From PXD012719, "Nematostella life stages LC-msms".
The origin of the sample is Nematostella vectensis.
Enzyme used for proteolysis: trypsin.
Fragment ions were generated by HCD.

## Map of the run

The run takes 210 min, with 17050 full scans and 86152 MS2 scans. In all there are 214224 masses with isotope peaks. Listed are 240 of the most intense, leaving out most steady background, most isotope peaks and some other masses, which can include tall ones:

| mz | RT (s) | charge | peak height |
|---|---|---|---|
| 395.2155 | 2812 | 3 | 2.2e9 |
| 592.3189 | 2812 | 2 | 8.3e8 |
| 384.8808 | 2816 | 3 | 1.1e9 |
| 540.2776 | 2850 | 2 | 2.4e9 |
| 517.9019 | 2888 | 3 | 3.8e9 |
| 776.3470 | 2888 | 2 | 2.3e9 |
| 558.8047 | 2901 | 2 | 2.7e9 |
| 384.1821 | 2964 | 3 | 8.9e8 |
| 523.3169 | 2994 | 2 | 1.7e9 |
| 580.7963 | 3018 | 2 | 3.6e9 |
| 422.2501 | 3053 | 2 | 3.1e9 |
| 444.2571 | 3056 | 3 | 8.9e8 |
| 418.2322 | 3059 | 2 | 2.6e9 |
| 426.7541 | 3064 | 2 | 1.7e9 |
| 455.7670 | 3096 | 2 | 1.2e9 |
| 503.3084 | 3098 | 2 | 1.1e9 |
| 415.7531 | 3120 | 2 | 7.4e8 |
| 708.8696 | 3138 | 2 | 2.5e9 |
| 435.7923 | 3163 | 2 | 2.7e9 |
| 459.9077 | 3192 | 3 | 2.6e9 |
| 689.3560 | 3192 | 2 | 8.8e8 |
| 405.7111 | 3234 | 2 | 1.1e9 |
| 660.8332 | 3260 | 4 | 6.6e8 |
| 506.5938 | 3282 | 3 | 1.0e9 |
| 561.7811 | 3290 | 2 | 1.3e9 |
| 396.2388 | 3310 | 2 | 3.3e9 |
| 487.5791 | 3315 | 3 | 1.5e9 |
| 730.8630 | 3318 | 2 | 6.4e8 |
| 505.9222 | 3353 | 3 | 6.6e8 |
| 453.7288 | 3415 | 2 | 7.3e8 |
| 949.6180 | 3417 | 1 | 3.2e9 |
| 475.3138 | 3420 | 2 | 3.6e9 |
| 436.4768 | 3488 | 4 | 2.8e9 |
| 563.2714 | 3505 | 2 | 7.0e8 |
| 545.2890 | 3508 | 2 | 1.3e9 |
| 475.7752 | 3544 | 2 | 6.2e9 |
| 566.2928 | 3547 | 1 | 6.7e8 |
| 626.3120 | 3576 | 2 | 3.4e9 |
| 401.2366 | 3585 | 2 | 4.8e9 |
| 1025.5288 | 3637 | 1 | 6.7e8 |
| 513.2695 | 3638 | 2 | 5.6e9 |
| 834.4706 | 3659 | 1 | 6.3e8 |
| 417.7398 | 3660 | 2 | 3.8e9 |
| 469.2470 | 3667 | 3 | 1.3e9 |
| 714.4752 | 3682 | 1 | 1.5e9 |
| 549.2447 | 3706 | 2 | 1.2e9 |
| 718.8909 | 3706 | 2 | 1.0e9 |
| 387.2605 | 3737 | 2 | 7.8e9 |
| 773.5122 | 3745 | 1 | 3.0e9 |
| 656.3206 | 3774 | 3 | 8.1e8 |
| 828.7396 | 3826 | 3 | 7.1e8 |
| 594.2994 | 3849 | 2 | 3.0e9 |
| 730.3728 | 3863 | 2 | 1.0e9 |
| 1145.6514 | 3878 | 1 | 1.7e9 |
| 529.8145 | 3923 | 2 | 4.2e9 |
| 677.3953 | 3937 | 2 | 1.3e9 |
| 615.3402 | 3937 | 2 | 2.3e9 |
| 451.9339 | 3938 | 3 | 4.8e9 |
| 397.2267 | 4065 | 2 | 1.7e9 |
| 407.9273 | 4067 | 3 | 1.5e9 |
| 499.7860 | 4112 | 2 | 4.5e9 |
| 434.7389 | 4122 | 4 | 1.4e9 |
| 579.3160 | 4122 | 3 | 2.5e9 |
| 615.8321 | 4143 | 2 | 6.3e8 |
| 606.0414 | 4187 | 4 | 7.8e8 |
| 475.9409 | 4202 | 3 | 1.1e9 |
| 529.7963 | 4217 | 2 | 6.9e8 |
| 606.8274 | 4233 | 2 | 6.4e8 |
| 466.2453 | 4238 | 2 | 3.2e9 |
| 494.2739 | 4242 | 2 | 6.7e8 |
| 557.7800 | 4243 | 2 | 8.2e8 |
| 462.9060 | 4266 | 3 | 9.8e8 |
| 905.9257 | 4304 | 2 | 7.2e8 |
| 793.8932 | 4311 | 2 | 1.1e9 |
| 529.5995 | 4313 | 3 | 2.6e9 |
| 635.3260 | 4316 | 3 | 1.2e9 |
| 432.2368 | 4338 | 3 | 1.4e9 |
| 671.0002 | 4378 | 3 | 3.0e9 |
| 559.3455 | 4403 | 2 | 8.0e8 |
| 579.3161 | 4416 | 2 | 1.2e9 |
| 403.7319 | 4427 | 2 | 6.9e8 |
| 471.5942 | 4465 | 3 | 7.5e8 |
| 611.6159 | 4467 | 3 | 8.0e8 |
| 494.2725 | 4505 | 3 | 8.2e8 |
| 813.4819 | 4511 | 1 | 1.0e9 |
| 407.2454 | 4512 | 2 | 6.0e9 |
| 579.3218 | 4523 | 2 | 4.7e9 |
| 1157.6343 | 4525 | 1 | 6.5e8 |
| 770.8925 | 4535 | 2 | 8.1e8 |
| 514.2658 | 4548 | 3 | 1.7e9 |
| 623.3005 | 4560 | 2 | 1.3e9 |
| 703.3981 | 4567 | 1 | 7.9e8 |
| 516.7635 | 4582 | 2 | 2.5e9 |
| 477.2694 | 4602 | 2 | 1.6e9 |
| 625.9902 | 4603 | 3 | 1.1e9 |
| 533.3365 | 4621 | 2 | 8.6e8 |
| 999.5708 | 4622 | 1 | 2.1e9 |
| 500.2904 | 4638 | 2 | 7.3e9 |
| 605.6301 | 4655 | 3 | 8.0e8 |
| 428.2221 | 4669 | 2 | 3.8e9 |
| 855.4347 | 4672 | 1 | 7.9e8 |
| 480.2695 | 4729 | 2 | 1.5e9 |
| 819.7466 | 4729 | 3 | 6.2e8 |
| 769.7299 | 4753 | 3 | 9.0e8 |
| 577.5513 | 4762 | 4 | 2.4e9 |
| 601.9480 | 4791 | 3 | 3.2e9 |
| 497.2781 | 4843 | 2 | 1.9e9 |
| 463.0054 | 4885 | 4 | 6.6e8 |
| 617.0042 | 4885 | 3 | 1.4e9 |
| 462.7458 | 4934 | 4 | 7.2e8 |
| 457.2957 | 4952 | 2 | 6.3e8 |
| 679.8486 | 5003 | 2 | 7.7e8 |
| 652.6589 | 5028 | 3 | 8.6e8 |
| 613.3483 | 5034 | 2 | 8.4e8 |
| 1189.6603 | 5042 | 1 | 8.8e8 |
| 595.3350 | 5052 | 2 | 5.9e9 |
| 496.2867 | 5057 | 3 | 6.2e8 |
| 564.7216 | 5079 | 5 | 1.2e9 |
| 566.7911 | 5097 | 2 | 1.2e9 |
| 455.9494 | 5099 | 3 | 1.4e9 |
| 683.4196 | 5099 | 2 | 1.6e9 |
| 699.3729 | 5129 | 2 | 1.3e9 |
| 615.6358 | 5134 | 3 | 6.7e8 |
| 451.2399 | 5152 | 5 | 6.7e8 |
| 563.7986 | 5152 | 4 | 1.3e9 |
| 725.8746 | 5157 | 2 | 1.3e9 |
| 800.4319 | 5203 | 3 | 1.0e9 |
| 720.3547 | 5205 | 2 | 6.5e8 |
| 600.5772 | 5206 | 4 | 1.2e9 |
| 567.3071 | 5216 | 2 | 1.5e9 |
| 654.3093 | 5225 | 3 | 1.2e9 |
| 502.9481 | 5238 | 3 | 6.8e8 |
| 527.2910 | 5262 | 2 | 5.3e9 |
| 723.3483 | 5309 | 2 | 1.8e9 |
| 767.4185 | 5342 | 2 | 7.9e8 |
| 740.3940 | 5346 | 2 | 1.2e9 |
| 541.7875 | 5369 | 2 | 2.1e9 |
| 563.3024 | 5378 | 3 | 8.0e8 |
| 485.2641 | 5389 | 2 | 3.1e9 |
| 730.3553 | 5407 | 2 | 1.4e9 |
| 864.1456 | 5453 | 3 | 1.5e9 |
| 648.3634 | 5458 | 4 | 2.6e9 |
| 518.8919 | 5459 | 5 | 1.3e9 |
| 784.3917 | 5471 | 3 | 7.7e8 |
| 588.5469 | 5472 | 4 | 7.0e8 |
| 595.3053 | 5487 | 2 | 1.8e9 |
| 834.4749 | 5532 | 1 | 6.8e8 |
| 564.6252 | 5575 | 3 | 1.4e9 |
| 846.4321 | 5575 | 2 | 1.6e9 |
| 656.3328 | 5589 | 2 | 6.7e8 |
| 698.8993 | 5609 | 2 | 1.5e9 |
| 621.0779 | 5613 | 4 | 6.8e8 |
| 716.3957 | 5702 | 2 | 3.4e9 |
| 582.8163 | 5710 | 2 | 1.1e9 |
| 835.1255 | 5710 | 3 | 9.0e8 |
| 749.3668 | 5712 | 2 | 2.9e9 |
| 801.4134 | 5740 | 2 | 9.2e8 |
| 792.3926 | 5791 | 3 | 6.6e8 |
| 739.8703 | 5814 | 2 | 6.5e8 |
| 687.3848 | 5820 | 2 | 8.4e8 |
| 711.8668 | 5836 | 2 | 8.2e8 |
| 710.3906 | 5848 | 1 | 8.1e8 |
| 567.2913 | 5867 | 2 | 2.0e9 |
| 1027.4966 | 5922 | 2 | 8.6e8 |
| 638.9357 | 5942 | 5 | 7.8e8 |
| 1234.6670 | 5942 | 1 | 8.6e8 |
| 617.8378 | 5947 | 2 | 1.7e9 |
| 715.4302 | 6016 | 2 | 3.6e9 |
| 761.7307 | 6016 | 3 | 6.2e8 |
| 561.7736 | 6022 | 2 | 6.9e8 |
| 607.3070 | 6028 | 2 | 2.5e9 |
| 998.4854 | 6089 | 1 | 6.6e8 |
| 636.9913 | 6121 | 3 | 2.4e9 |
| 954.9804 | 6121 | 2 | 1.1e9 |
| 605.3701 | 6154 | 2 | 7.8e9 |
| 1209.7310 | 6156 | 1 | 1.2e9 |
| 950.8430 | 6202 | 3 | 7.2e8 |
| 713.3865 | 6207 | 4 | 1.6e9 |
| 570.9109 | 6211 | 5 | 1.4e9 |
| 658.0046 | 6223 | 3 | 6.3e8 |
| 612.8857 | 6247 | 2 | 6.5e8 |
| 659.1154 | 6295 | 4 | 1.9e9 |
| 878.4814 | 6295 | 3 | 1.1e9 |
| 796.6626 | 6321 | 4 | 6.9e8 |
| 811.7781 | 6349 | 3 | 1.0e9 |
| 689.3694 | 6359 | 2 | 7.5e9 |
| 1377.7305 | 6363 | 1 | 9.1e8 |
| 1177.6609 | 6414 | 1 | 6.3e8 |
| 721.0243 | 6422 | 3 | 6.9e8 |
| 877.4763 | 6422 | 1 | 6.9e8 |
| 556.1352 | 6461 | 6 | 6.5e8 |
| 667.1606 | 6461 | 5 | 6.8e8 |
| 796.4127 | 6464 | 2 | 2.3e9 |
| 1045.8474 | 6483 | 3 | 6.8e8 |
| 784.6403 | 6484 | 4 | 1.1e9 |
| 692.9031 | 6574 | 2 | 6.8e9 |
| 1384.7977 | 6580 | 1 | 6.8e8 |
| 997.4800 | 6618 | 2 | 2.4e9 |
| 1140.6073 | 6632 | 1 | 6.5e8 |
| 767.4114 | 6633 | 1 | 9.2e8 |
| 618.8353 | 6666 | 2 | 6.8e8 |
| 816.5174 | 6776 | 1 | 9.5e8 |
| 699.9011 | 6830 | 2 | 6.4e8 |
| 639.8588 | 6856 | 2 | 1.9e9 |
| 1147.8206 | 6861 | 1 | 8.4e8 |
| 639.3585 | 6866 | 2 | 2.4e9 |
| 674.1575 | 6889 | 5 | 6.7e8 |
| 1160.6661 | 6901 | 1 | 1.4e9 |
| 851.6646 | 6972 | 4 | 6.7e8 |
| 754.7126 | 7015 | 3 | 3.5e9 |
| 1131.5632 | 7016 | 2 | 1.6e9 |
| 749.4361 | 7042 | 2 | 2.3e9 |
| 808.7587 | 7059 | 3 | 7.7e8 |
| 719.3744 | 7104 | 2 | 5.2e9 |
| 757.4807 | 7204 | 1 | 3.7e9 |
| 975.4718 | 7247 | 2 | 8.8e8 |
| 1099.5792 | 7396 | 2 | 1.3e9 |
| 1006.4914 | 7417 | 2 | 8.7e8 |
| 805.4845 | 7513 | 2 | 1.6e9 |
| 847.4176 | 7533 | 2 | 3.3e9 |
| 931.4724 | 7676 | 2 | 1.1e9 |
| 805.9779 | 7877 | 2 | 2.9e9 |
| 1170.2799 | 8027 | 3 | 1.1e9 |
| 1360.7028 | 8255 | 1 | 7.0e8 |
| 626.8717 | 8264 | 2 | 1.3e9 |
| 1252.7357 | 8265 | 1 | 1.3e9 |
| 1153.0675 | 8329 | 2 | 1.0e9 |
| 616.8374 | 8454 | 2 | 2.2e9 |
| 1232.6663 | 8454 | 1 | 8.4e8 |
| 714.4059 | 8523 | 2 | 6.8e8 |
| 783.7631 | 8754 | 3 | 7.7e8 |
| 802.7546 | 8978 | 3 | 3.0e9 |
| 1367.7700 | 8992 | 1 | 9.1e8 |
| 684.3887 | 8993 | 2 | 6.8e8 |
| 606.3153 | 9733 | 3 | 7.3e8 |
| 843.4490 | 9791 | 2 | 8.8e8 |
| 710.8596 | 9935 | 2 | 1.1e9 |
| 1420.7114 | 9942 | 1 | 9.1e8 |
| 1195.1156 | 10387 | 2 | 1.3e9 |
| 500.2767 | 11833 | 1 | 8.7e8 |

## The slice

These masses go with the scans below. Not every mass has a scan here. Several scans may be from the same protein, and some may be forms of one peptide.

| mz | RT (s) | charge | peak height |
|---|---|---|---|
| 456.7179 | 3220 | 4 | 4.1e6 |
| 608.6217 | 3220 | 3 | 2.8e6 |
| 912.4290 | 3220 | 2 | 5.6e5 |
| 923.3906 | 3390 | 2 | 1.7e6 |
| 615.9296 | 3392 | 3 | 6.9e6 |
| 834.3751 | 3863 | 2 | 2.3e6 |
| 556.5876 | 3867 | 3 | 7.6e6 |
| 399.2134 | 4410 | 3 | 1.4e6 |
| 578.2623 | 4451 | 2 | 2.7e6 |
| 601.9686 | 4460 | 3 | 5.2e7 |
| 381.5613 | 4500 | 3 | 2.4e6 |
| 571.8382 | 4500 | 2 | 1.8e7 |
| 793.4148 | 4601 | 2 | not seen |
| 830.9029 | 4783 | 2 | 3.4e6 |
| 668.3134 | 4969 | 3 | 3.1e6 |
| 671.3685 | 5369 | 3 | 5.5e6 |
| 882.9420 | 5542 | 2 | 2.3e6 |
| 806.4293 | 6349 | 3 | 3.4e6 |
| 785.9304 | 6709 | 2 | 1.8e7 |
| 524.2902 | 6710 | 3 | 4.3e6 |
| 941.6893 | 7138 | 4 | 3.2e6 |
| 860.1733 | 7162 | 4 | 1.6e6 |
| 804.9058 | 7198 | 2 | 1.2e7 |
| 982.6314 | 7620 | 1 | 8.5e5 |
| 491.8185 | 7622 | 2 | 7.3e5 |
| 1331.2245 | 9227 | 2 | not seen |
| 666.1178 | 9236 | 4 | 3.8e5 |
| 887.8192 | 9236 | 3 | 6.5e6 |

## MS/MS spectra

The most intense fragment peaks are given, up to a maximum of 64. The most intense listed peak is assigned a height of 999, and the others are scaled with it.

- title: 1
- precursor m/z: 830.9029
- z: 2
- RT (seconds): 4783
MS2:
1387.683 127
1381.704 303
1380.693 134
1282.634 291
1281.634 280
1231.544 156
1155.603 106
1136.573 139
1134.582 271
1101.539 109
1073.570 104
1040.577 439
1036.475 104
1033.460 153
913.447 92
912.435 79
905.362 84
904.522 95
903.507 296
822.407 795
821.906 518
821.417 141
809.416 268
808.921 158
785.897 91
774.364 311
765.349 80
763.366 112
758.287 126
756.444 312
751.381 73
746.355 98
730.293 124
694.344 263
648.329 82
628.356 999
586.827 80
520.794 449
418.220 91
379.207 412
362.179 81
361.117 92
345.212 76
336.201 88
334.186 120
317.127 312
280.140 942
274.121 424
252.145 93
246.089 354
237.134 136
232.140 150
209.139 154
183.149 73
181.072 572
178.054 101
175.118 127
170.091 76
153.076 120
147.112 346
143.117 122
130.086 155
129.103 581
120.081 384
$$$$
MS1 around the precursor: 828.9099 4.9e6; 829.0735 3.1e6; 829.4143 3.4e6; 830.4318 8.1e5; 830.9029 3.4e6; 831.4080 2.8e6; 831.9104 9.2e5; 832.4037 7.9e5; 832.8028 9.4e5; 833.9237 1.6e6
Fragment assignments:
* 175.118 = y1 +R
* 232.140 = y2 +G
* 418.220 = y3 +W
* 628.356 = y5 +PL
* 756.444 = y6 +K
* 903.507 = y7 +F
* 1040.577 = y8 +H
* 520.794 = y8++
* 1155.603 = y9 +D
* 1387.683 = y11 +MT
* 694.344 = y11++
* 774.364 = y12++ +C(cam)
* 274.121 = b2 +IC(cam)
* 758.287 = b6
* 905.362 = b7 +F
* 1033.460 = b8 +K
* 765.349 = y12-H2O++
* 821.906 = prec-H2O++
* 822.407 = prec-NH3++
* 120.081 = imm. F
Putative peptide: IC(cam)MTDHFKPLWGR [90%]

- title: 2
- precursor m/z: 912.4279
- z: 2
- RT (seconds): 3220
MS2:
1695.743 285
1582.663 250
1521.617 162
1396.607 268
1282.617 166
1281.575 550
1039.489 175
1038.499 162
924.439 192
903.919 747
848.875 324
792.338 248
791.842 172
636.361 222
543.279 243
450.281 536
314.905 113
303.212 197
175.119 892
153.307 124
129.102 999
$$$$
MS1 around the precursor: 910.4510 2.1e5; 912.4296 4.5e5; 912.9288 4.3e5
Fragment assignments:
* 175.119 = y1 +R
* 303.212 = y2 +K
* 450.281 = y3 +F
* 636.361 = y4 +W
* 924.439 = y6 +C(cam)Q
* 1038.499 = y7 +N
* 1281.575 = y9 +NE
* 1396.607 = y10 +D
* 1582.663 = y12 +GE
* 791.842 = y12++
* 1695.743 = y13 +L
* 543.279 = b5
* 1521.617 = b12
* 903.919 = prec-NH3++
* 792.338 = y12++ M+1
Putative peptide: KLGEDNENC(cam)QWFKR [99%]

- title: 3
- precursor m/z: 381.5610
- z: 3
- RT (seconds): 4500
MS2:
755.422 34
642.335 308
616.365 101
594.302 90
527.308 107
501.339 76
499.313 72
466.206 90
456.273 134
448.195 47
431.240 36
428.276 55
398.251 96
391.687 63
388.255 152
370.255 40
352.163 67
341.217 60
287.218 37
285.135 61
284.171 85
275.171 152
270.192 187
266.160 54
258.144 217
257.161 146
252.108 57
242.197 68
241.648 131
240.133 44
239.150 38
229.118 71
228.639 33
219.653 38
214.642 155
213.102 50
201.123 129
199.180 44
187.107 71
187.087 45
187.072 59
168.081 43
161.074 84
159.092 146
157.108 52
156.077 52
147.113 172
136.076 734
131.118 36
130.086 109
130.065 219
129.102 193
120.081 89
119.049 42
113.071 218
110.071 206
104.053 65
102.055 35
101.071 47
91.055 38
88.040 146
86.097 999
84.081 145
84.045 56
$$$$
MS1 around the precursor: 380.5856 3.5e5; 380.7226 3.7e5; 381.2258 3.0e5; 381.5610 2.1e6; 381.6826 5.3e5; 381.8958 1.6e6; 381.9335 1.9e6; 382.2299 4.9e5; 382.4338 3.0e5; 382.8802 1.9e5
Fragment assignments:
* 147.113 = y1 +K
* 275.171 = y2 +Q
* 388.255 = y3 +I
* 501.339 = y4 +L
* 616.365 = y5 +D
* 270.192 = b2 +RL
* 456.273 = b3 +W
* 228.639 = b3++
* 527.308 = b4 +A
* 642.335 = b5 +D
* 755.422 = b6 +L
* 129.102 = y1-H2O
* 130.086 = y1-NH3
* 257.161 = y2-H2O
* 258.144 = y2-NH3
* 242.197 = a2
* 428.276 = a3
* 499.313 = a4
* 187.072 = AD internal
* 201.123 = DL-CO internal
* 229.118 = DL internal
* 84.045 = imm. Q-NH3
* 84.081 = imm. K-NH3
* 86.097 = imm. L/I
* 88.040 = imm. D
* 101.071 = imm. Q
* 159.092 = imm. W
Putative peptide: RLWADLIQK [99%]

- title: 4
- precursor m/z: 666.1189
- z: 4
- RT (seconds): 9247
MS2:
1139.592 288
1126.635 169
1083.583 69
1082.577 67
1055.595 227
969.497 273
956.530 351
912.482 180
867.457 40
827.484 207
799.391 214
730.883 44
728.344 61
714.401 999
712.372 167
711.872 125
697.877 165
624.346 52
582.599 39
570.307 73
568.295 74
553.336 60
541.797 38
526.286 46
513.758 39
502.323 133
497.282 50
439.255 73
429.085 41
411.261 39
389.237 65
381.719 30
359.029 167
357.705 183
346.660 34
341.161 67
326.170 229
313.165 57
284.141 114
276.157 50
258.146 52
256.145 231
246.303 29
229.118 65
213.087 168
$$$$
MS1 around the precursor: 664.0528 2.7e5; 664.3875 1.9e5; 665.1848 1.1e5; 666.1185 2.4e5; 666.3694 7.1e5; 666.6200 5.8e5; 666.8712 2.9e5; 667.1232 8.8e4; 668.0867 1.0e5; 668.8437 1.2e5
Fragment assignments:
* 276.157 = y2 +EK
* 389.237 = y3 +I
* 502.323 = y4 +L
* 714.401 = y6 +PD
* 357.705 = y6++
* 827.484 = y7 +I
* 956.530 = y8 +E
* 1055.595 = y9 +V
* 1126.635 = y10 +A
* 526.286 = b5
* 728.344 = b7 +AM
* 799.391 = b8 +A
* 912.482 = b9 +L
* 969.497 = b10 +G
* 1082.577 = b11 +L
* 541.797 = b11++
* 1139.592 = b12 +G
* 570.307 = b12++
* 711.872 = b14++ +PW
* 258.146 = y2-H2O
* 213.087 = PD internal
* 229.118 = VE internal
* 256.145 = PW-CO internal
* 284.141 = PW internal
* 326.170 = IPD internal
* 341.161 = GPW internal
* 439.255 = VEIP internal
* 568.295 = PDLIE internal
* 712.372 = b14++ M+1
* 1083.583 = b11 M+1
Putative peptide: FGIAHAMALGLGPWLAVEIPDLIEK [99%]

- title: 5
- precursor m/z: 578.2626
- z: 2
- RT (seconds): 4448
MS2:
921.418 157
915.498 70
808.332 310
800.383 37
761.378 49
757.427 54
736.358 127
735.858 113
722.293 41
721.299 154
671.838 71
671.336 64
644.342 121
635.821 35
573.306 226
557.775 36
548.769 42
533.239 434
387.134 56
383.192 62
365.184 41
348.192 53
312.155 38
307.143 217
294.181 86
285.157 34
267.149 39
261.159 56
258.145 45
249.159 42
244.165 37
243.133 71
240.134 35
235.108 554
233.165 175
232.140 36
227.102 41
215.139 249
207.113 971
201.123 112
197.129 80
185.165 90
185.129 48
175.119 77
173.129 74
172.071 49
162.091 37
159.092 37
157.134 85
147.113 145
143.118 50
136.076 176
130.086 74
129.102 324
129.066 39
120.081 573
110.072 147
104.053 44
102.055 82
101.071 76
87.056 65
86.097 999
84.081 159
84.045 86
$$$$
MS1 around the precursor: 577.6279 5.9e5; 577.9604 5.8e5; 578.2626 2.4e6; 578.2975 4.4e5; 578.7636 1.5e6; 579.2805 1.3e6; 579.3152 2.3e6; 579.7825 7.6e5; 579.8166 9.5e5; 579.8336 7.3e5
Fragment assignments:
* 147.113 = y1 +K
* 307.143 = y2 +C(cam)
* 533.239 = y4 +PE
* 721.299 = y6 +GM
* 808.332 = y7 +S
* 921.418 = y8 +L
* 235.108 = b2 +SF
* 348.192 = b3 +L
* 129.102 = y1-H2O
* 130.086 = y1-NH3
* 207.113 = a2
* 173.129 = LS-CO internal
* 201.123 = LS internal
* 227.102 = PE internal
* 233.165 = FL-CO internal
* 240.134 = LSG-H2O internal
* 258.145 = LSG internal
* 261.159 = FL internal
* 387.134 = PEC(cam) internal
* 84.045 = imm. E-H2O
* 84.081 = imm. K-NH3
* 86.097 = imm. L/I
* 102.055 = imm. E
* 104.053 = imm. M
* 120.081 = imm. F
Putative peptide: SFLSGMPEC(cam)K [99%]

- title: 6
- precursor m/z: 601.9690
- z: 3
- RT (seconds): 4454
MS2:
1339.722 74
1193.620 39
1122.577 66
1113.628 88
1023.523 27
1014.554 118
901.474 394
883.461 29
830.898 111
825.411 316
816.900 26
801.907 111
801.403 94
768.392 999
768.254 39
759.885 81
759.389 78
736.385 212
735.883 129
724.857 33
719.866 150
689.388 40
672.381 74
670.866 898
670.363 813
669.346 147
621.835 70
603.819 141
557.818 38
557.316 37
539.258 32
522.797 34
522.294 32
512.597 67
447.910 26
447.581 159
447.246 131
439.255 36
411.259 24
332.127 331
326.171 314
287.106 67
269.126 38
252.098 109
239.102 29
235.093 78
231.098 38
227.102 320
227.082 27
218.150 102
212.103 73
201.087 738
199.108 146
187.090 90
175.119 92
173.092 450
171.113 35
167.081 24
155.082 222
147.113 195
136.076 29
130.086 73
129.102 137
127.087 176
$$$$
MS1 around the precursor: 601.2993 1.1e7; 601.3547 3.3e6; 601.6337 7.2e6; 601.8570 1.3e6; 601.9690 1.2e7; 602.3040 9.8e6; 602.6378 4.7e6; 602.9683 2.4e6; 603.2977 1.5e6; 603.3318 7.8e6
Fragment assignments:
* 175.119 = y1 +R
* 672.381 = y5
* 522.294 = y8++ +TNR
* 603.819 = y9++ +Y
* 669.346 = y10++ +M
* 719.866 = y11++ +T
* 768.392 = y12++ +P
* 512.597 = y12+++
* 825.411 = y13++ +N
* 155.082 = b2 +GP
* 269.126 = b3 +N
* 557.316 = y4-H2O
* 759.389 = y12-H2O++
* 759.885 = y12-NH3++
* 816.900 = y13-NH3++
* 252.098 = b3-NH3
* 127.087 = a2
* 136.076 = imm. Y
* 522.797 = y8++ M+1
Putative peptide: GPNPTMYTNRPWTIR [99%]

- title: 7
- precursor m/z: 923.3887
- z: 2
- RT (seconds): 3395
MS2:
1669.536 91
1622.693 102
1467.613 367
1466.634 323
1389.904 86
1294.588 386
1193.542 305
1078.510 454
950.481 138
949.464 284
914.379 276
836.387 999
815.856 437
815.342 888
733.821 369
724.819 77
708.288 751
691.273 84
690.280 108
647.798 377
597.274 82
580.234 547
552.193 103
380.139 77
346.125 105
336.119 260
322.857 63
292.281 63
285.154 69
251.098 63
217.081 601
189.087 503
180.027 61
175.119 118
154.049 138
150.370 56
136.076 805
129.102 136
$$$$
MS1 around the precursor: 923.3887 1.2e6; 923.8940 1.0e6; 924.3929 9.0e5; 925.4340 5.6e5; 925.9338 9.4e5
Fragment assignments:
* 175.119 = y1 +R
* 580.234 = y4 +C(cam)MN
* 708.288 = y5 +Q
* 836.387 = y6 +K
* 949.464 = y7 +I
* 1078.510 = y8 +E
* 1193.542 = y9 +D
* 597.274 = y9++
* 1294.588 = y10 +T
* 647.798 = y10++
* 1466.634 = y12 +GD
* 733.821 = y12++
* 217.081 = b2 +SE
* 380.139 = b3 +Y
* 552.193 = b5 +GD
* 691.273 = y5-NH3
* 724.819 = y12-H2O++
* 189.087 = a2
* 914.379 = prec-H2O++
* 336.119 = YGD internal
* 346.125 = TDE internal
* 136.076 = imm. Y
Putative peptide: SEYGDTDEIKQC(cam)MNR [99%]

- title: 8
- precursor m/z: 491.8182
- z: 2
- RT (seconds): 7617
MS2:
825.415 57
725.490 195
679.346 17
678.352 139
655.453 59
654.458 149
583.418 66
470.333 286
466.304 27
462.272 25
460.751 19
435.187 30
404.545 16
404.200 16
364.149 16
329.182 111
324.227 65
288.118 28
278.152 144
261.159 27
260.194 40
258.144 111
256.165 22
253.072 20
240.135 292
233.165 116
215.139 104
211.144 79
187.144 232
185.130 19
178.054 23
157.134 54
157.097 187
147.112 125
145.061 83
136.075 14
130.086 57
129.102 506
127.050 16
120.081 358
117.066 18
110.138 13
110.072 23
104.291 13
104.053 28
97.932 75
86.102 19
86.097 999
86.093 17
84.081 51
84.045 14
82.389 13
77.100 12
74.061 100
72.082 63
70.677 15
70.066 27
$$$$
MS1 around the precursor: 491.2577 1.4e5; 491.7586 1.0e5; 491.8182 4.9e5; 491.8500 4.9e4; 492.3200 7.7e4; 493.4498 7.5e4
Fragment assignments:
* 147.112 = y1 +K
* 260.194 = y2 +L
* 470.333 = y4 +PL
* 583.418 = y5 +I
* 654.458 = y6 +A
* 725.490 = y7 +A
* 145.061 = b1 +(carb)-T
* 258.144 = b2 +L
* 329.182 = b3 +A
* 129.102 = y1-H2O
* 130.086 = y1-NH3
* 240.135 = b2-H2O
* 117.066 = a1
* 157.134 = LA-CO internal
* 185.130 = LA internal
* 211.144 = IP internal
* 256.165 = LAA internal
* 324.227 = IPL internal
* 70.066 = imm. P
* 74.061 = imm. T
* 84.081 = imm. K-NH3
* 86.097 = imm. L/I
Putative peptide: (carb)-TLAAIPLLK [90%]

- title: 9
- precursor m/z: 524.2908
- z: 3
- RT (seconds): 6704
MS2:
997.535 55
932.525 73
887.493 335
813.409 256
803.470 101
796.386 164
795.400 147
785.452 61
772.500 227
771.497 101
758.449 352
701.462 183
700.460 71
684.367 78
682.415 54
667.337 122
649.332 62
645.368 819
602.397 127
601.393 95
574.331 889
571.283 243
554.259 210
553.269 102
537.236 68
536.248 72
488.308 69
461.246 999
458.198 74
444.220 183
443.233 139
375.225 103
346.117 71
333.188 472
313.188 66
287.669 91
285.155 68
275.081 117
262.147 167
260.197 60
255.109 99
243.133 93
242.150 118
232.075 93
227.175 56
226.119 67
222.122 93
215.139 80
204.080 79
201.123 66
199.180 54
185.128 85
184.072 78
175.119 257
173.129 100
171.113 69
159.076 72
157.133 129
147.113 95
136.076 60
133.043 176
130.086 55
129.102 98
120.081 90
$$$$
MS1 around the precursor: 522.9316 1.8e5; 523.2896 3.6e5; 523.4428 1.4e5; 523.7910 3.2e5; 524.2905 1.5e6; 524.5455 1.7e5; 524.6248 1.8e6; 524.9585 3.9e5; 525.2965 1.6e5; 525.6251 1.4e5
Fragment assignments:
* 175.119 = y1 +R
* 333.188 = y3 +AS
* 461.246 = y4 +Q
* 574.331 = y5 +I
* 287.669 = y5++
* 645.368 = y6 +A
* 758.449 = y7 +L
* 887.493 = y8 +E
* 159.076 = b2 +TG
* 458.198 = b5 +QGN
* 571.283 = b6 +L
* 684.367 = b7 +L
* 813.409 = b8 +E
* 997.535 = b10 +LA
* 443.233 = y4-H2O
* 444.220 = y4-NH3
* 222.122 = y4-H2O++
* 553.269 = b6-H2O
* 554.259 = b6-NH3
* 667.337 = b7-NH3
* 795.400 = b8-H2O
* 796.386 = b8-NH3
* 157.133 = LA-CO internal
* 185.128 = LA internal
* 199.180 = LL-CO internal
* 215.139 = LE-CO internal
* 227.175 = LL internal
* 242.150 = IQ internal
* 243.133 = LE internal
* 285.155 = GNL internal
* 313.188 = AIQ internal
Putative peptide: TGQGNLLELAIQASR [99%]

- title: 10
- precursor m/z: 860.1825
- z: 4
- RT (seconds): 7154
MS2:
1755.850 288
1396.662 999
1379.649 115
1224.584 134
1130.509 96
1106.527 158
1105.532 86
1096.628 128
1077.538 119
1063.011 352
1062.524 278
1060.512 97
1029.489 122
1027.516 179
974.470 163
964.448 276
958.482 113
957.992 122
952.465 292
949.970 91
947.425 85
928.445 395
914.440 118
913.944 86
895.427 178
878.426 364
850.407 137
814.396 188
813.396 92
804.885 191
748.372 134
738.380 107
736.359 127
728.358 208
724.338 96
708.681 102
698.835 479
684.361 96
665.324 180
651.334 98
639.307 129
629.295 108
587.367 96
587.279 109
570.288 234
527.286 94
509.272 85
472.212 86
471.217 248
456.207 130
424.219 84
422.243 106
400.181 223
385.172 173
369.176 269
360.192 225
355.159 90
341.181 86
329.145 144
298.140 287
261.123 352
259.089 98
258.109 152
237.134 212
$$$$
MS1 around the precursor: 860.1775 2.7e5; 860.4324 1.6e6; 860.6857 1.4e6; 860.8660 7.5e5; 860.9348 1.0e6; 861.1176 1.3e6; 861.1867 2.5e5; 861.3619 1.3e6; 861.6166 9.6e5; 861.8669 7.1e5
Fragment assignments:
* 424.219 = y3 +YNK
* 587.279 = y4 +Y
* 724.338 = y5 +H
* 1396.662 = y11
* 698.835 = y11++
* 748.372 = y12++ +V
* 1755.850 = y14 +PY
* 878.426 = y14++
* 913.944 = y15++ +A
* 1062.524 = y18++ +PEA
* 708.681 = y18+++
* 258.109 = b3 +GAE
* 329.145 = b4 +A
* 400.181 = b5 +A
* 471.217 = b6 +A
* 570.288 = b7 +V
* 1379.649 = y11-NH3
* 639.307 = b8-H2O
* 738.380 = b9-H2O
* 298.140 = PEA internal
* 360.192 = PYV internal
* 369.176 = PEAA internal
* 385.172 = SPEA internal
* 629.295 = PEAAPY internal
* 914.440 = y15++ M+1
Putative peptide: GAEAAAVSVATSVLSPEAAPYVPGIQNYHYYNK [90%]

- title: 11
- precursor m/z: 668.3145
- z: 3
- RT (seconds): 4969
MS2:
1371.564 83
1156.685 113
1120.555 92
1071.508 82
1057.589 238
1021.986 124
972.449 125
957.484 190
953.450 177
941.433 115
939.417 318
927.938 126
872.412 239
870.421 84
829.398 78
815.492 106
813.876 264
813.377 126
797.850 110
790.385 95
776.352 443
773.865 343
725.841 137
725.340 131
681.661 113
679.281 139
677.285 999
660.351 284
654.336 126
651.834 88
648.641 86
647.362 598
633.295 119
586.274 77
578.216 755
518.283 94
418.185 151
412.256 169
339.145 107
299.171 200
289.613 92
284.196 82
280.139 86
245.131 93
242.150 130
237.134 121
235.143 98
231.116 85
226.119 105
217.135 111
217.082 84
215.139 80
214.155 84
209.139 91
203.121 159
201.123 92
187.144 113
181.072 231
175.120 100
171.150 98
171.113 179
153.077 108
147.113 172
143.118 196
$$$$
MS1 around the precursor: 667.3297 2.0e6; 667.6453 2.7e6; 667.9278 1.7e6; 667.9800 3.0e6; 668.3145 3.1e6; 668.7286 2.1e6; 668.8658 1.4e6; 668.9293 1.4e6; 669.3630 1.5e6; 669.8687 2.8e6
Fragment assignments: no ion series assigned
Putative peptide: unassigned

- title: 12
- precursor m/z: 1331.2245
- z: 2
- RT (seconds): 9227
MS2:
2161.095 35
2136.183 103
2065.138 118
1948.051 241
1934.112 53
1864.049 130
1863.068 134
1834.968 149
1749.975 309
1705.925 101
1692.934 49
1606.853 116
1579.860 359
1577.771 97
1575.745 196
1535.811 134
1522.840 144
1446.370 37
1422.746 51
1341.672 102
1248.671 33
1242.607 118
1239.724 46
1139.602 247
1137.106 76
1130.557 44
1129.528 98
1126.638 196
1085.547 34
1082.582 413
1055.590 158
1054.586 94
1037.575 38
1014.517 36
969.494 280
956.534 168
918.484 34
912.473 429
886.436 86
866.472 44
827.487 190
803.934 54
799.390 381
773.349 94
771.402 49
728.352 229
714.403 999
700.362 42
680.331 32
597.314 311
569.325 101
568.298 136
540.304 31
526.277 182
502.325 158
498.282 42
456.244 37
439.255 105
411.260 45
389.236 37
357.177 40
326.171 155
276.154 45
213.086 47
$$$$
Same neutral mass as scan 4, at another charge and at about the same time. The peaks in common include scan 4's y2, y3, y4, y6, y7, y8, y9 and y10.
Fragment assignments:
* 276.154 = y2 +EK
* 389.236 = y3 +I
* 502.325 = y4 +L
* 714.403 = y6 +PD
* 827.487 = y7 +I
* 956.534 = y8 +E
* 1055.590 = y9 +V
* 1126.638 = y10 +A
* 1239.724 = y11 +L
* 1522.840 = y13 +PW
* 1579.860 = y14 +G
* 1692.934 = y15 +L
* 1749.975 = y16 +G
* 1863.068 = y17 +L
* 1934.112 = y18 +A
* 2065.138 = y19 +M
* 2136.183 = y20 +A
* 526.277 = b5
* 597.314 = b6 +A
* 728.352 = b7 +M
* 799.390 = b8 +A
* 912.473 = b9 +L
* 969.494 = b10 +G
* 1082.582 = b11 +L
* 1139.602 = b12 +G
* 1422.746 = b14 +PW
* 1535.811 = b15 +L
* 1606.853 = b16 +A
* 803.934 = b16++
* 1705.925 = b17 +V
* 1834.968 = b18 +E
* 1948.051 = b19 +I
* 1137.106 = b22++ +PDL
* 1037.575 = y9-H2O
* 866.472 = y16-H2O++
* 1248.671 = y24-H2O++
* 498.282 = a5
* 700.362 = a7
* 771.402 = a8
* 1054.586 = a11
* 213.086 = PD internal
* 326.171 = IPD internal
* 439.255 = VEIP internal
* 568.298 = PDLIE internal
Putative peptide: FGIAHAMALGLGPWLAVEIPDLIEK [99%]

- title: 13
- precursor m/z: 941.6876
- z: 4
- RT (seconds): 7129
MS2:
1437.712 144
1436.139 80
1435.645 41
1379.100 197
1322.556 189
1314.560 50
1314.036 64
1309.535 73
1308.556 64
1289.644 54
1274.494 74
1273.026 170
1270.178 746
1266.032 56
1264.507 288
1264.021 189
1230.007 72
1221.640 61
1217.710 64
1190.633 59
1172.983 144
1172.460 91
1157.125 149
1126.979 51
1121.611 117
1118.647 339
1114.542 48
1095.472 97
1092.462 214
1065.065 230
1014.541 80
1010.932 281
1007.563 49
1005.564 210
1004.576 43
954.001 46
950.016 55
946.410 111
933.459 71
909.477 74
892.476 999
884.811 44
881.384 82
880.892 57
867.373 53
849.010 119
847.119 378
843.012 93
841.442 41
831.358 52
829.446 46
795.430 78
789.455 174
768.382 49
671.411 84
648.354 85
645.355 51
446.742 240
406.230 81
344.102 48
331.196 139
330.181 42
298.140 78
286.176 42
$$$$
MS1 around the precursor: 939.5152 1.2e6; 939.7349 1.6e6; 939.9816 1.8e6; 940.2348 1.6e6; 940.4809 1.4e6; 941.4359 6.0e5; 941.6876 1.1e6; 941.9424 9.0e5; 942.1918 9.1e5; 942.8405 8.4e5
Fragment assignments:
* 406.230 = y4
* 648.354 = y6 +IE
* 795.430 = y7 +F
* 892.476 = y8 +P
* 446.742 = y8++
* 1005.564 = y9 +I
* 1118.647 = y10 +L
* 1217.710 = y11 +V
* 831.358 = b13++
* 880.892 = b14++ +V
* 946.410 = b15++ +M
* 1010.932 = b16++ +E
* 1092.462 = b17++ +Y
* 1172.460 = b18++ +C(cam)
* 1273.026 = b20++ +NS
* 849.010 = b20+++
* 1322.556 = b21++ +V
* 1379.100 = b22++ +L
* 1435.645 = b23++ +I
* 1264.021 = b20-H2O++
* 1264.507 = b20-NH3++
* 1314.036 = b21-NH3++
* 1436.139 = b23++ M+1
Putative peptide: MDLEEERETNREEVMEYC(cam)NSVLIPFIETSAK with an M+2 precursor [90%]

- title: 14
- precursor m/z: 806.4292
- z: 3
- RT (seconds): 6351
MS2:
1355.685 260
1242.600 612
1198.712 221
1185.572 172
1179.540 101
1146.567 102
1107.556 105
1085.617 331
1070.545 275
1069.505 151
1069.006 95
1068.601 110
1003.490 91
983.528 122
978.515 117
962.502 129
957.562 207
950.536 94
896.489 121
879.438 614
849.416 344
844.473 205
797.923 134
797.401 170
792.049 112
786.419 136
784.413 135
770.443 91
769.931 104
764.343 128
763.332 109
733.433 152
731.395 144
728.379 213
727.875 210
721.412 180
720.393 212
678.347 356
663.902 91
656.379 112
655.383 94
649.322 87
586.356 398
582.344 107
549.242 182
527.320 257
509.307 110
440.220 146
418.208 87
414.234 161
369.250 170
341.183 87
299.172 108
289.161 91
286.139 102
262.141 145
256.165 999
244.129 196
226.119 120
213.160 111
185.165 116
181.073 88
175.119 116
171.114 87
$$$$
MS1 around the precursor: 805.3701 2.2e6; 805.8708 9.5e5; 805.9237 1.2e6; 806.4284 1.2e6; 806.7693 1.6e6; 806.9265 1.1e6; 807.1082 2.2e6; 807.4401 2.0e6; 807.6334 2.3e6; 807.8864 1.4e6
Fragment assignments:
* 879.438 = y8
* 440.220 = y8++
* 978.515 = y9 +V
* 1107.556 = y10 +E
* 582.344 = b10++
* 720.393 = b12++ +FE
* 769.931 = b13++ +V
* 1070.545 = b19-H2O++
Putative peptide: KWARPPISLNFEVPFAC(cam)SGLK [60%]; alternatively something unlisted [40%]

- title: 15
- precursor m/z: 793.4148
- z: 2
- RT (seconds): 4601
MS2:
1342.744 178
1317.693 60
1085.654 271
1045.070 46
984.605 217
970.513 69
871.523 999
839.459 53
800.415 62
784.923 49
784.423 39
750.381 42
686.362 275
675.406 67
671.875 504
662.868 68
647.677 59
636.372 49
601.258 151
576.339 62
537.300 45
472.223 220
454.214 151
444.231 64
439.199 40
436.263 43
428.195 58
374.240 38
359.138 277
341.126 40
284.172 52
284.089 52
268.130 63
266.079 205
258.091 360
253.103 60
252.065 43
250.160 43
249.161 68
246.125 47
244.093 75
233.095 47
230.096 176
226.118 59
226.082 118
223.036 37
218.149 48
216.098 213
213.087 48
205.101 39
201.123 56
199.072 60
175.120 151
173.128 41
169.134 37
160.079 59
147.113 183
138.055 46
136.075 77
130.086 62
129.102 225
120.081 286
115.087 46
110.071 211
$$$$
Fragment assignments:
* 147.113 = y1 +K
* 218.149 = y2 +A
* 576.339 = y6
* 675.406 = y7 +V
* 871.523 = y9 +PV
* 436.263 = y9++
* 984.605 = y10 +L
* 1085.654 = y11 +T
* 1342.744 = y13 +PC(cam)
* 671.875 = y13++
* 244.093 = b2 +NE
* 129.102 = y1-H2O
* 130.086 = y1-NH3
* 201.123 = y2-NH3
* 662.868 = y13-H2O++
* 226.082 = b2-H2O
* 216.098 = a2
* 784.423 = prec-H2O++
* 230.096 = PC(cam)-CO internal
* 258.091 = PC(cam) internal
* 341.126 = PC(cam)T-H2O internal
* 359.138 = PC(cam)T internal
* 472.223 = PC(cam)TL internal
* 784.923 = prec-H2O++ M+1
Putative peptide: NEPC(cam)TLPVVASTVAK [99%]

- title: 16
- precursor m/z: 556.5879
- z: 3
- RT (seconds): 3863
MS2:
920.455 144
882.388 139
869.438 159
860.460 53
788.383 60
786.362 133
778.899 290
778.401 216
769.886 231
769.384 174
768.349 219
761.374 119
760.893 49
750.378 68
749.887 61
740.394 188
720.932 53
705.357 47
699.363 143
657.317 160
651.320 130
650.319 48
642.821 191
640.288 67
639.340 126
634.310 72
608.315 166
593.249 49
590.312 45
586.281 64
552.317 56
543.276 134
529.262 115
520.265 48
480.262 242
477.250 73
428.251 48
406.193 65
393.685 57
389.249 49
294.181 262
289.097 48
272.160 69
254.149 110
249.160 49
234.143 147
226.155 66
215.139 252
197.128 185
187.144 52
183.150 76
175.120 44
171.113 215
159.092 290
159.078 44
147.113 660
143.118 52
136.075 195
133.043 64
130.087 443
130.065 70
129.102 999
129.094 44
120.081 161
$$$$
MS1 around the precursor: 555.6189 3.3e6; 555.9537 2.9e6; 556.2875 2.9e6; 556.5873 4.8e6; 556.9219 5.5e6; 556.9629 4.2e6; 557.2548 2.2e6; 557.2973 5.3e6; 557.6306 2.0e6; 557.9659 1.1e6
Against scan 2, the neutral mass is about 156.10 Da lighter. Recurring here: that scan's b5. Shifted by that mass: that scan's y2 to 147.113 (y1 here), y3 to 294.181 (y2 here), y4 to 480.262 (y3 here), y6 to 768.349 (y5 here), y7 to 882.388 (y6 here).
Fragment assignments:
* 147.113 = y1 +K
* 294.181 = y2 +F
* 480.262 = y3 +W
* 608.315 = y4 +Q
* 768.349 = y5 +C(cam)
* 882.388 = y6 +N
* 428.251 = b4
* 543.276 = b5 +D
* 657.317 = b6 +N
* 786.362 = b7 +E
* 393.685 = b7++
* 129.102 = y1-H2O
* 130.087 = y1-NH3
* 590.312 = y4-H2O
* 640.288 = b6-NH3
* 120.081 = imm. F
* 133.043 = imm. C(cam)
* 159.092 = imm. W
Putative peptide: KLGEDNENC(cam)QWFK [99%]

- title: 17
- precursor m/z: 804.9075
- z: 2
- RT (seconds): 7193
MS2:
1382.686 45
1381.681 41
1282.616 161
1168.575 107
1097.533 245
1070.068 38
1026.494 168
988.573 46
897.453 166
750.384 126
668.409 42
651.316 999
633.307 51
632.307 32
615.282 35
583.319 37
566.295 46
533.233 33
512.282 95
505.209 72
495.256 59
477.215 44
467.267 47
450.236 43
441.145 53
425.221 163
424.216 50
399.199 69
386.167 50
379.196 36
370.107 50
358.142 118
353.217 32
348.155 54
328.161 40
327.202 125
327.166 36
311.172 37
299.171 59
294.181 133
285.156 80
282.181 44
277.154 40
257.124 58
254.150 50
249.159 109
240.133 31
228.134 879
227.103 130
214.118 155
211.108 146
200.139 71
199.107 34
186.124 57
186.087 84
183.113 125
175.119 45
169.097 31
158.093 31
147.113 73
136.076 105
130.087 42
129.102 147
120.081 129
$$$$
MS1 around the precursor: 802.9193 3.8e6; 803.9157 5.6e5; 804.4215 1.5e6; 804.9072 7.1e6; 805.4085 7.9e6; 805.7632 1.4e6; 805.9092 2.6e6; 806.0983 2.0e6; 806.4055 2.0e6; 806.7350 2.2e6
Fragment assignments:
* 147.113 = y1 +K
* 294.181 = y2 +F
* 425.221 = y3 +M
* 651.316 = y5 +PE
* 750.384 = y6 +V
* 897.453 = y7 +F
* 1026.494 = y8 +E
* 1097.533 = y9 +A
* 1168.575 = y10 +A
* 1282.616 = y11 +N
* 1381.681 = y12 +V
* 228.134 = b2 +LN
* 327.202 = b3 +V
* 512.282 = b5 +NA
* 583.319 = b6 +A
* 129.102 = y1-H2O
* 130.087 = y1-NH3
* 277.154 = y2-NH3
* 633.307 = y5-H2O
* 211.108 = b2-NH3
* 424.216 = b4-NH3
* 495.256 = b5-NH3
* 566.295 = b6-NH3
* 200.139 = a2
* 158.093 = NA-CO internal
* 186.087 = NA internal
* 186.124 = NV-CO internal
* 199.107 = PE-CO internal
* 214.118 = NV internal
* 227.103 = PE internal
* 257.124 = NAA internal
* 285.156 = VNA internal
* 328.161 = NVN internal
* 348.155 = AEF internal
* 358.142 = PEM internal
* 386.167 = NAAE internal
* 399.199 = NVNA internal
* 505.209 = PEMF internal
* 120.081 = imm. F
* 1382.686 = y12 M+1
Putative peptide: LNVNAAEFVPEMFK [99%]

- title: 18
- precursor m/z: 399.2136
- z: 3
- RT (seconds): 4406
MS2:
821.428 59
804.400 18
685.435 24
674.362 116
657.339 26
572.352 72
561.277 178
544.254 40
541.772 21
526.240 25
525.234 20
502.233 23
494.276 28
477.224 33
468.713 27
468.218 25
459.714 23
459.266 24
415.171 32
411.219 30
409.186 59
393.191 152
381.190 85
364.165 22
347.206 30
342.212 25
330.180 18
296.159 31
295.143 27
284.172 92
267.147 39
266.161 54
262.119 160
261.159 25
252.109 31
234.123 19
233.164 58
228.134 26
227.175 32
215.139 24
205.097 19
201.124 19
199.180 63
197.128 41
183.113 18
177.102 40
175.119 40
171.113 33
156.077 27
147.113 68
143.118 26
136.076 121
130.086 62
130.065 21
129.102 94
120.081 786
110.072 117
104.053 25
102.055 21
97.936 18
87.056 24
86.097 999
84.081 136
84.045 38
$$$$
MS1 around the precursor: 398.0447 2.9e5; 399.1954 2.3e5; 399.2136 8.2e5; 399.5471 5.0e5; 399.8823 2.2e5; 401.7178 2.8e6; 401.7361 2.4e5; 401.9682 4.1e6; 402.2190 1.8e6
Fragment assignments:
* 147.113 = y1 +K
* 284.172 = y2 +H
* 561.277 = y4 +YN
* 674.362 = y5 +I
* 821.428 = y6 +F
* 411.219 = y6++
* 541.772 = y9++ +GGF
* 171.113 = b2 +IG
* 228.134 = b3 +G
* 129.102 = y1-H2O
* 130.086 = y1-NH3
* 266.161 = y2-H2O
* 267.147 = y2-NH3
* 381.190 = y3-NH3
* 544.254 = y4-NH3
* 657.339 = y5-NH3
* 804.400 = y6-NH3
* 143.118 = a2
* 177.102 = GF-CO internal
* 205.097 = GF internal
* 233.164 = FI-CO internal
* 252.109 = NH internal
* 261.159 = FI internal
* 262.119 = GGF internal
* 295.143 = FF internal
* 409.186 = GGFF internal
* 415.171 = YNH internal
* 84.081 = imm. K-NH3
* 86.097 = imm. L/I
* 87.056 = imm. N
* 110.072 = imm. H
* 120.081 = imm. F
* 136.076 = imm. Y
Putative peptide: IGGFFIYNHK [99%]

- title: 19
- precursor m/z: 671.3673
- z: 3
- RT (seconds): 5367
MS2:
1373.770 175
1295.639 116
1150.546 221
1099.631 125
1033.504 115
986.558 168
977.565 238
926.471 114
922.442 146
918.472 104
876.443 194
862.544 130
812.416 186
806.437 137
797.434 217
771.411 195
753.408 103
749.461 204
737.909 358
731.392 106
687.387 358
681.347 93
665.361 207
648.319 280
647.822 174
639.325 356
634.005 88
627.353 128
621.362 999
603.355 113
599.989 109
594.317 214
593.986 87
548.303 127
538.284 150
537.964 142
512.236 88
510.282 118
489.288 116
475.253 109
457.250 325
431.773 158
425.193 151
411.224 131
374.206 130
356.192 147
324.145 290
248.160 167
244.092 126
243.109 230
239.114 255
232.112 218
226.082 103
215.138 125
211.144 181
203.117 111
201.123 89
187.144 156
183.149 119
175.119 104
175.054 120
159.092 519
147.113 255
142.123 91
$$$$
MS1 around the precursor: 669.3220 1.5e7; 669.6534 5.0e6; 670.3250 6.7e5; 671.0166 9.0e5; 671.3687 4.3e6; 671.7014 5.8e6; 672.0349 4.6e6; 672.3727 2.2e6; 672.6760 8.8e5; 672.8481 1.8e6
Fragment assignments:
* 147.113 = y1 +K
* 248.160 = y2 +T
* 411.224 = y3 +Y
* 621.362 = y5 +PL
* 749.461 = y6 +K
* 862.544 = y7 +I
* 431.773 = y7++
* 977.565 = y8 +D
* 489.288 = y8++
* 1373.770 = y12
* 687.387 = y12++
* 737.909 = y13++ +T
* 806.437 = y14++ +H
* 537.964 = y14+++
* 599.989 = y15+++ +W
* 215.138 = b2 +LT
* 639.325 = b5 +WHT
* 922.442 = b8 +PEG
* 1150.546 = b10 +ID
* 603.355 = y5-H2O
* 797.434 = y14-H2O++
* 187.144 = a2
* 665.361 = prec-H2O+++
* 183.149 = PL-CO internal
* 211.144 = PL internal
* 239.114 = HT internal
* 324.145 = WH internal
* 374.206 = PLY internal
* 425.193 = TWH internal
* 475.253 = PLYT internal
* 512.236 = PEGID internal
* 159.092 = imm. W
Putative peptide: LTWHTPEGIDIKPLYTK [99%]

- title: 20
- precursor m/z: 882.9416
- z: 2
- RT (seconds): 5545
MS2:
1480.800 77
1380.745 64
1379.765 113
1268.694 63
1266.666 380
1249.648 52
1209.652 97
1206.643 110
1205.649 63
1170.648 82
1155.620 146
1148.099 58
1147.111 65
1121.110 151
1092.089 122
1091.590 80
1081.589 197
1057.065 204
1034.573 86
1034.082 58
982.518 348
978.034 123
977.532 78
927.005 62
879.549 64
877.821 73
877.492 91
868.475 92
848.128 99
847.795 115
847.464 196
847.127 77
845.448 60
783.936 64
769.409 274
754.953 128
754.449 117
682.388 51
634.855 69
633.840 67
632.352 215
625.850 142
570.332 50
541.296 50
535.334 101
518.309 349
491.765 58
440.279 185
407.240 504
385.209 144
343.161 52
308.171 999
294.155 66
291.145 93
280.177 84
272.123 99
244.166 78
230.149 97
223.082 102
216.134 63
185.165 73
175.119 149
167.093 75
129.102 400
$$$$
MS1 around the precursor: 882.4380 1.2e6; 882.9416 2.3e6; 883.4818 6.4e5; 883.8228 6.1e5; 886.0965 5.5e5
Fragment assignments:
* 244.166 = y2 +PK
* 385.209 = b4
* 129.102 = y1-H2O
* 185.165 = a2
Putative peptide: IVGDIFQYTSQHMPK with an M+1 precursor [45%]; alternatively something unlisted [55%]

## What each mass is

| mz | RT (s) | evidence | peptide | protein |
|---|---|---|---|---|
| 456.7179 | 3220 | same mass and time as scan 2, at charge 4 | KLGEDNENC(cam)QWFKR | Uncharacterized protein (A7T9B2) |
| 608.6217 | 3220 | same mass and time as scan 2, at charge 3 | KLGEDNENC(cam)QWFKR | Uncharacterized protein (A7T9B2) |
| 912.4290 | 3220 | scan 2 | KLGEDNENC(cam)QWFKR | Uncharacterized protein (A7T9B2) |
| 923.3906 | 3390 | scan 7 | SEYGDTDEIKQC(cam)MNR | methylmalonyl-CoA mutase (A7RHJ6) |
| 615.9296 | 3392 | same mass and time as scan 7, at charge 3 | SEYGDTDEIKQC(cam)MNR | methylmalonyl-CoA mutase (A7RHJ6) |
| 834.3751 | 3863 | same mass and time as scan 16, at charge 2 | KLGEDNENC(cam)QWFK | Uncharacterized protein (A7T9B2) |
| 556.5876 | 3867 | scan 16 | KLGEDNENC(cam)QWFK | Uncharacterized protein (A7T9B2) |
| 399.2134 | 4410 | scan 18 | IGGFFIYNHK | MHD domain-containing protein (A7S370) |
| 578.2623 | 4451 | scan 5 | SFLSGMPEC(cam)K | MHD domain-containing protein (A7S370) |
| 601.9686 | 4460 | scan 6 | GPNPTMYTNRPWTIR | methylmalonyl-CoA mutase (A7RHJ6) |
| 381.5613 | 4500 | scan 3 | RLWADLIQK | methylmalonyl-CoA mutase (A7RHJ6) |
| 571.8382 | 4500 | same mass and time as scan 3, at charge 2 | RLWADLIQK | methylmalonyl-CoA mutase (A7RHJ6) |
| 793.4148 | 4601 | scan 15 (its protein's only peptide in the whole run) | NEPC(cam)TLPVVASTVAK | Deoxyribonuclease TATDN1 (A7S6K3) (rests on one peptide) |
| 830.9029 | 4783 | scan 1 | IC(cam)MTDHFKPLWGR | v1g214407 |
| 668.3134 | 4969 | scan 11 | unassigned | - |
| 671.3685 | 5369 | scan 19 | LTWHTPEGIDIKPLYTK | methylmalonyl-CoA mutase (A7RHJ6) |
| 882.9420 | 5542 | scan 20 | IVGDIFQYTSQHMPK with an M+1 precursor (only a guess) | methylmalonyl-CoA mutase (A7RHJ6), if the peptide is right |
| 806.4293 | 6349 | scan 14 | KWARPPISLNFEVPFAC(cam)SGLK (uncertain) | MHD domain-containing protein (A7S370), if the peptide is right |
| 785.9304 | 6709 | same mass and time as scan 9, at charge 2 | TGQGNLLELAIQASR | methylmalonyl-CoA mutase (A7RHJ6) |
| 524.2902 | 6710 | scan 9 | TGQGNLLELAIQASR | methylmalonyl-CoA mutase (A7RHJ6) |
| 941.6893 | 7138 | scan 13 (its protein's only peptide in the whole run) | MDLEEERETNREEVMEYC(cam)NSVLIPFIETSAK with an M+2 precursor | Small monomeric GTPase (A7RTS1) (rests on one peptide) |
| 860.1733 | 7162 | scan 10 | GAEAAAVSVATSVLSPEAAPYVPGIQNYHYYNK | Polyadenylate-binding protein-interacting protein 1 (A7RXB2) |
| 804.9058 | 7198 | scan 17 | LNVNAAEFVPEMFK | Polyadenylate-binding protein-interacting protein 1 (A7RXB2) |
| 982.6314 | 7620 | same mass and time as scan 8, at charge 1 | (carb)-TLAAIPLLK | v1g214407 |
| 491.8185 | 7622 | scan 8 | (carb)-TLAAIPLLK | v1g214407 |
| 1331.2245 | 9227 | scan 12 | FGIAHAMALGLGPWLAVEIPDLIEK | v1g214407 |
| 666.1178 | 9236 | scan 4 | FGIAHAMALGLGPWLAVEIPDLIEK | v1g214407 |
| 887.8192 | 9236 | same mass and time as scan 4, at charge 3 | FGIAHAMALGLGPWLAVEIPDLIEK | v1g214407 |

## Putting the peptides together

- Scans 1, 4, 8 and 12: 3 peptides of Ubiquitin-fold modifier-conjugating enzyme 1 (v1g214407, A7SM54). These scans cover residues 9-17, 115-127 and 132-156 of its 169 residues.
- Scans 2 and 16: 2 peptides of Uncharacterized protein (NEMVEDRAFT_v1g49232, A7T9B2). These scans cover residues 31-44 of its 54 residues.
- Scans 3, 6, 7, 9 and 19: 5 peptides of methylmalonyl-CoA mutase (NEMVEDRAFT_v1g238314, A7RHJ6). These scans cover residues 54-70, 89-103, 322-330, 590-604 and 636-650 of its 800 residues. Scan 20 may belong here too.
- Scans 5 and 18: 2 peptides of MHD domain-containing protein (NEMVEDRAFT_v1g102934, A7S370). These scans cover residues 2-11 and 202-211 of its 429 residues. Scan 14 may belong here too.
- Scans 10 and 17: 2 peptides of Polyadenylate-binding protein-interacting protein 1 (NEMVEDRAFT_v1g241323, A7RXB2). These scans cover residues 54-67 and 325-357 of its 438 residues.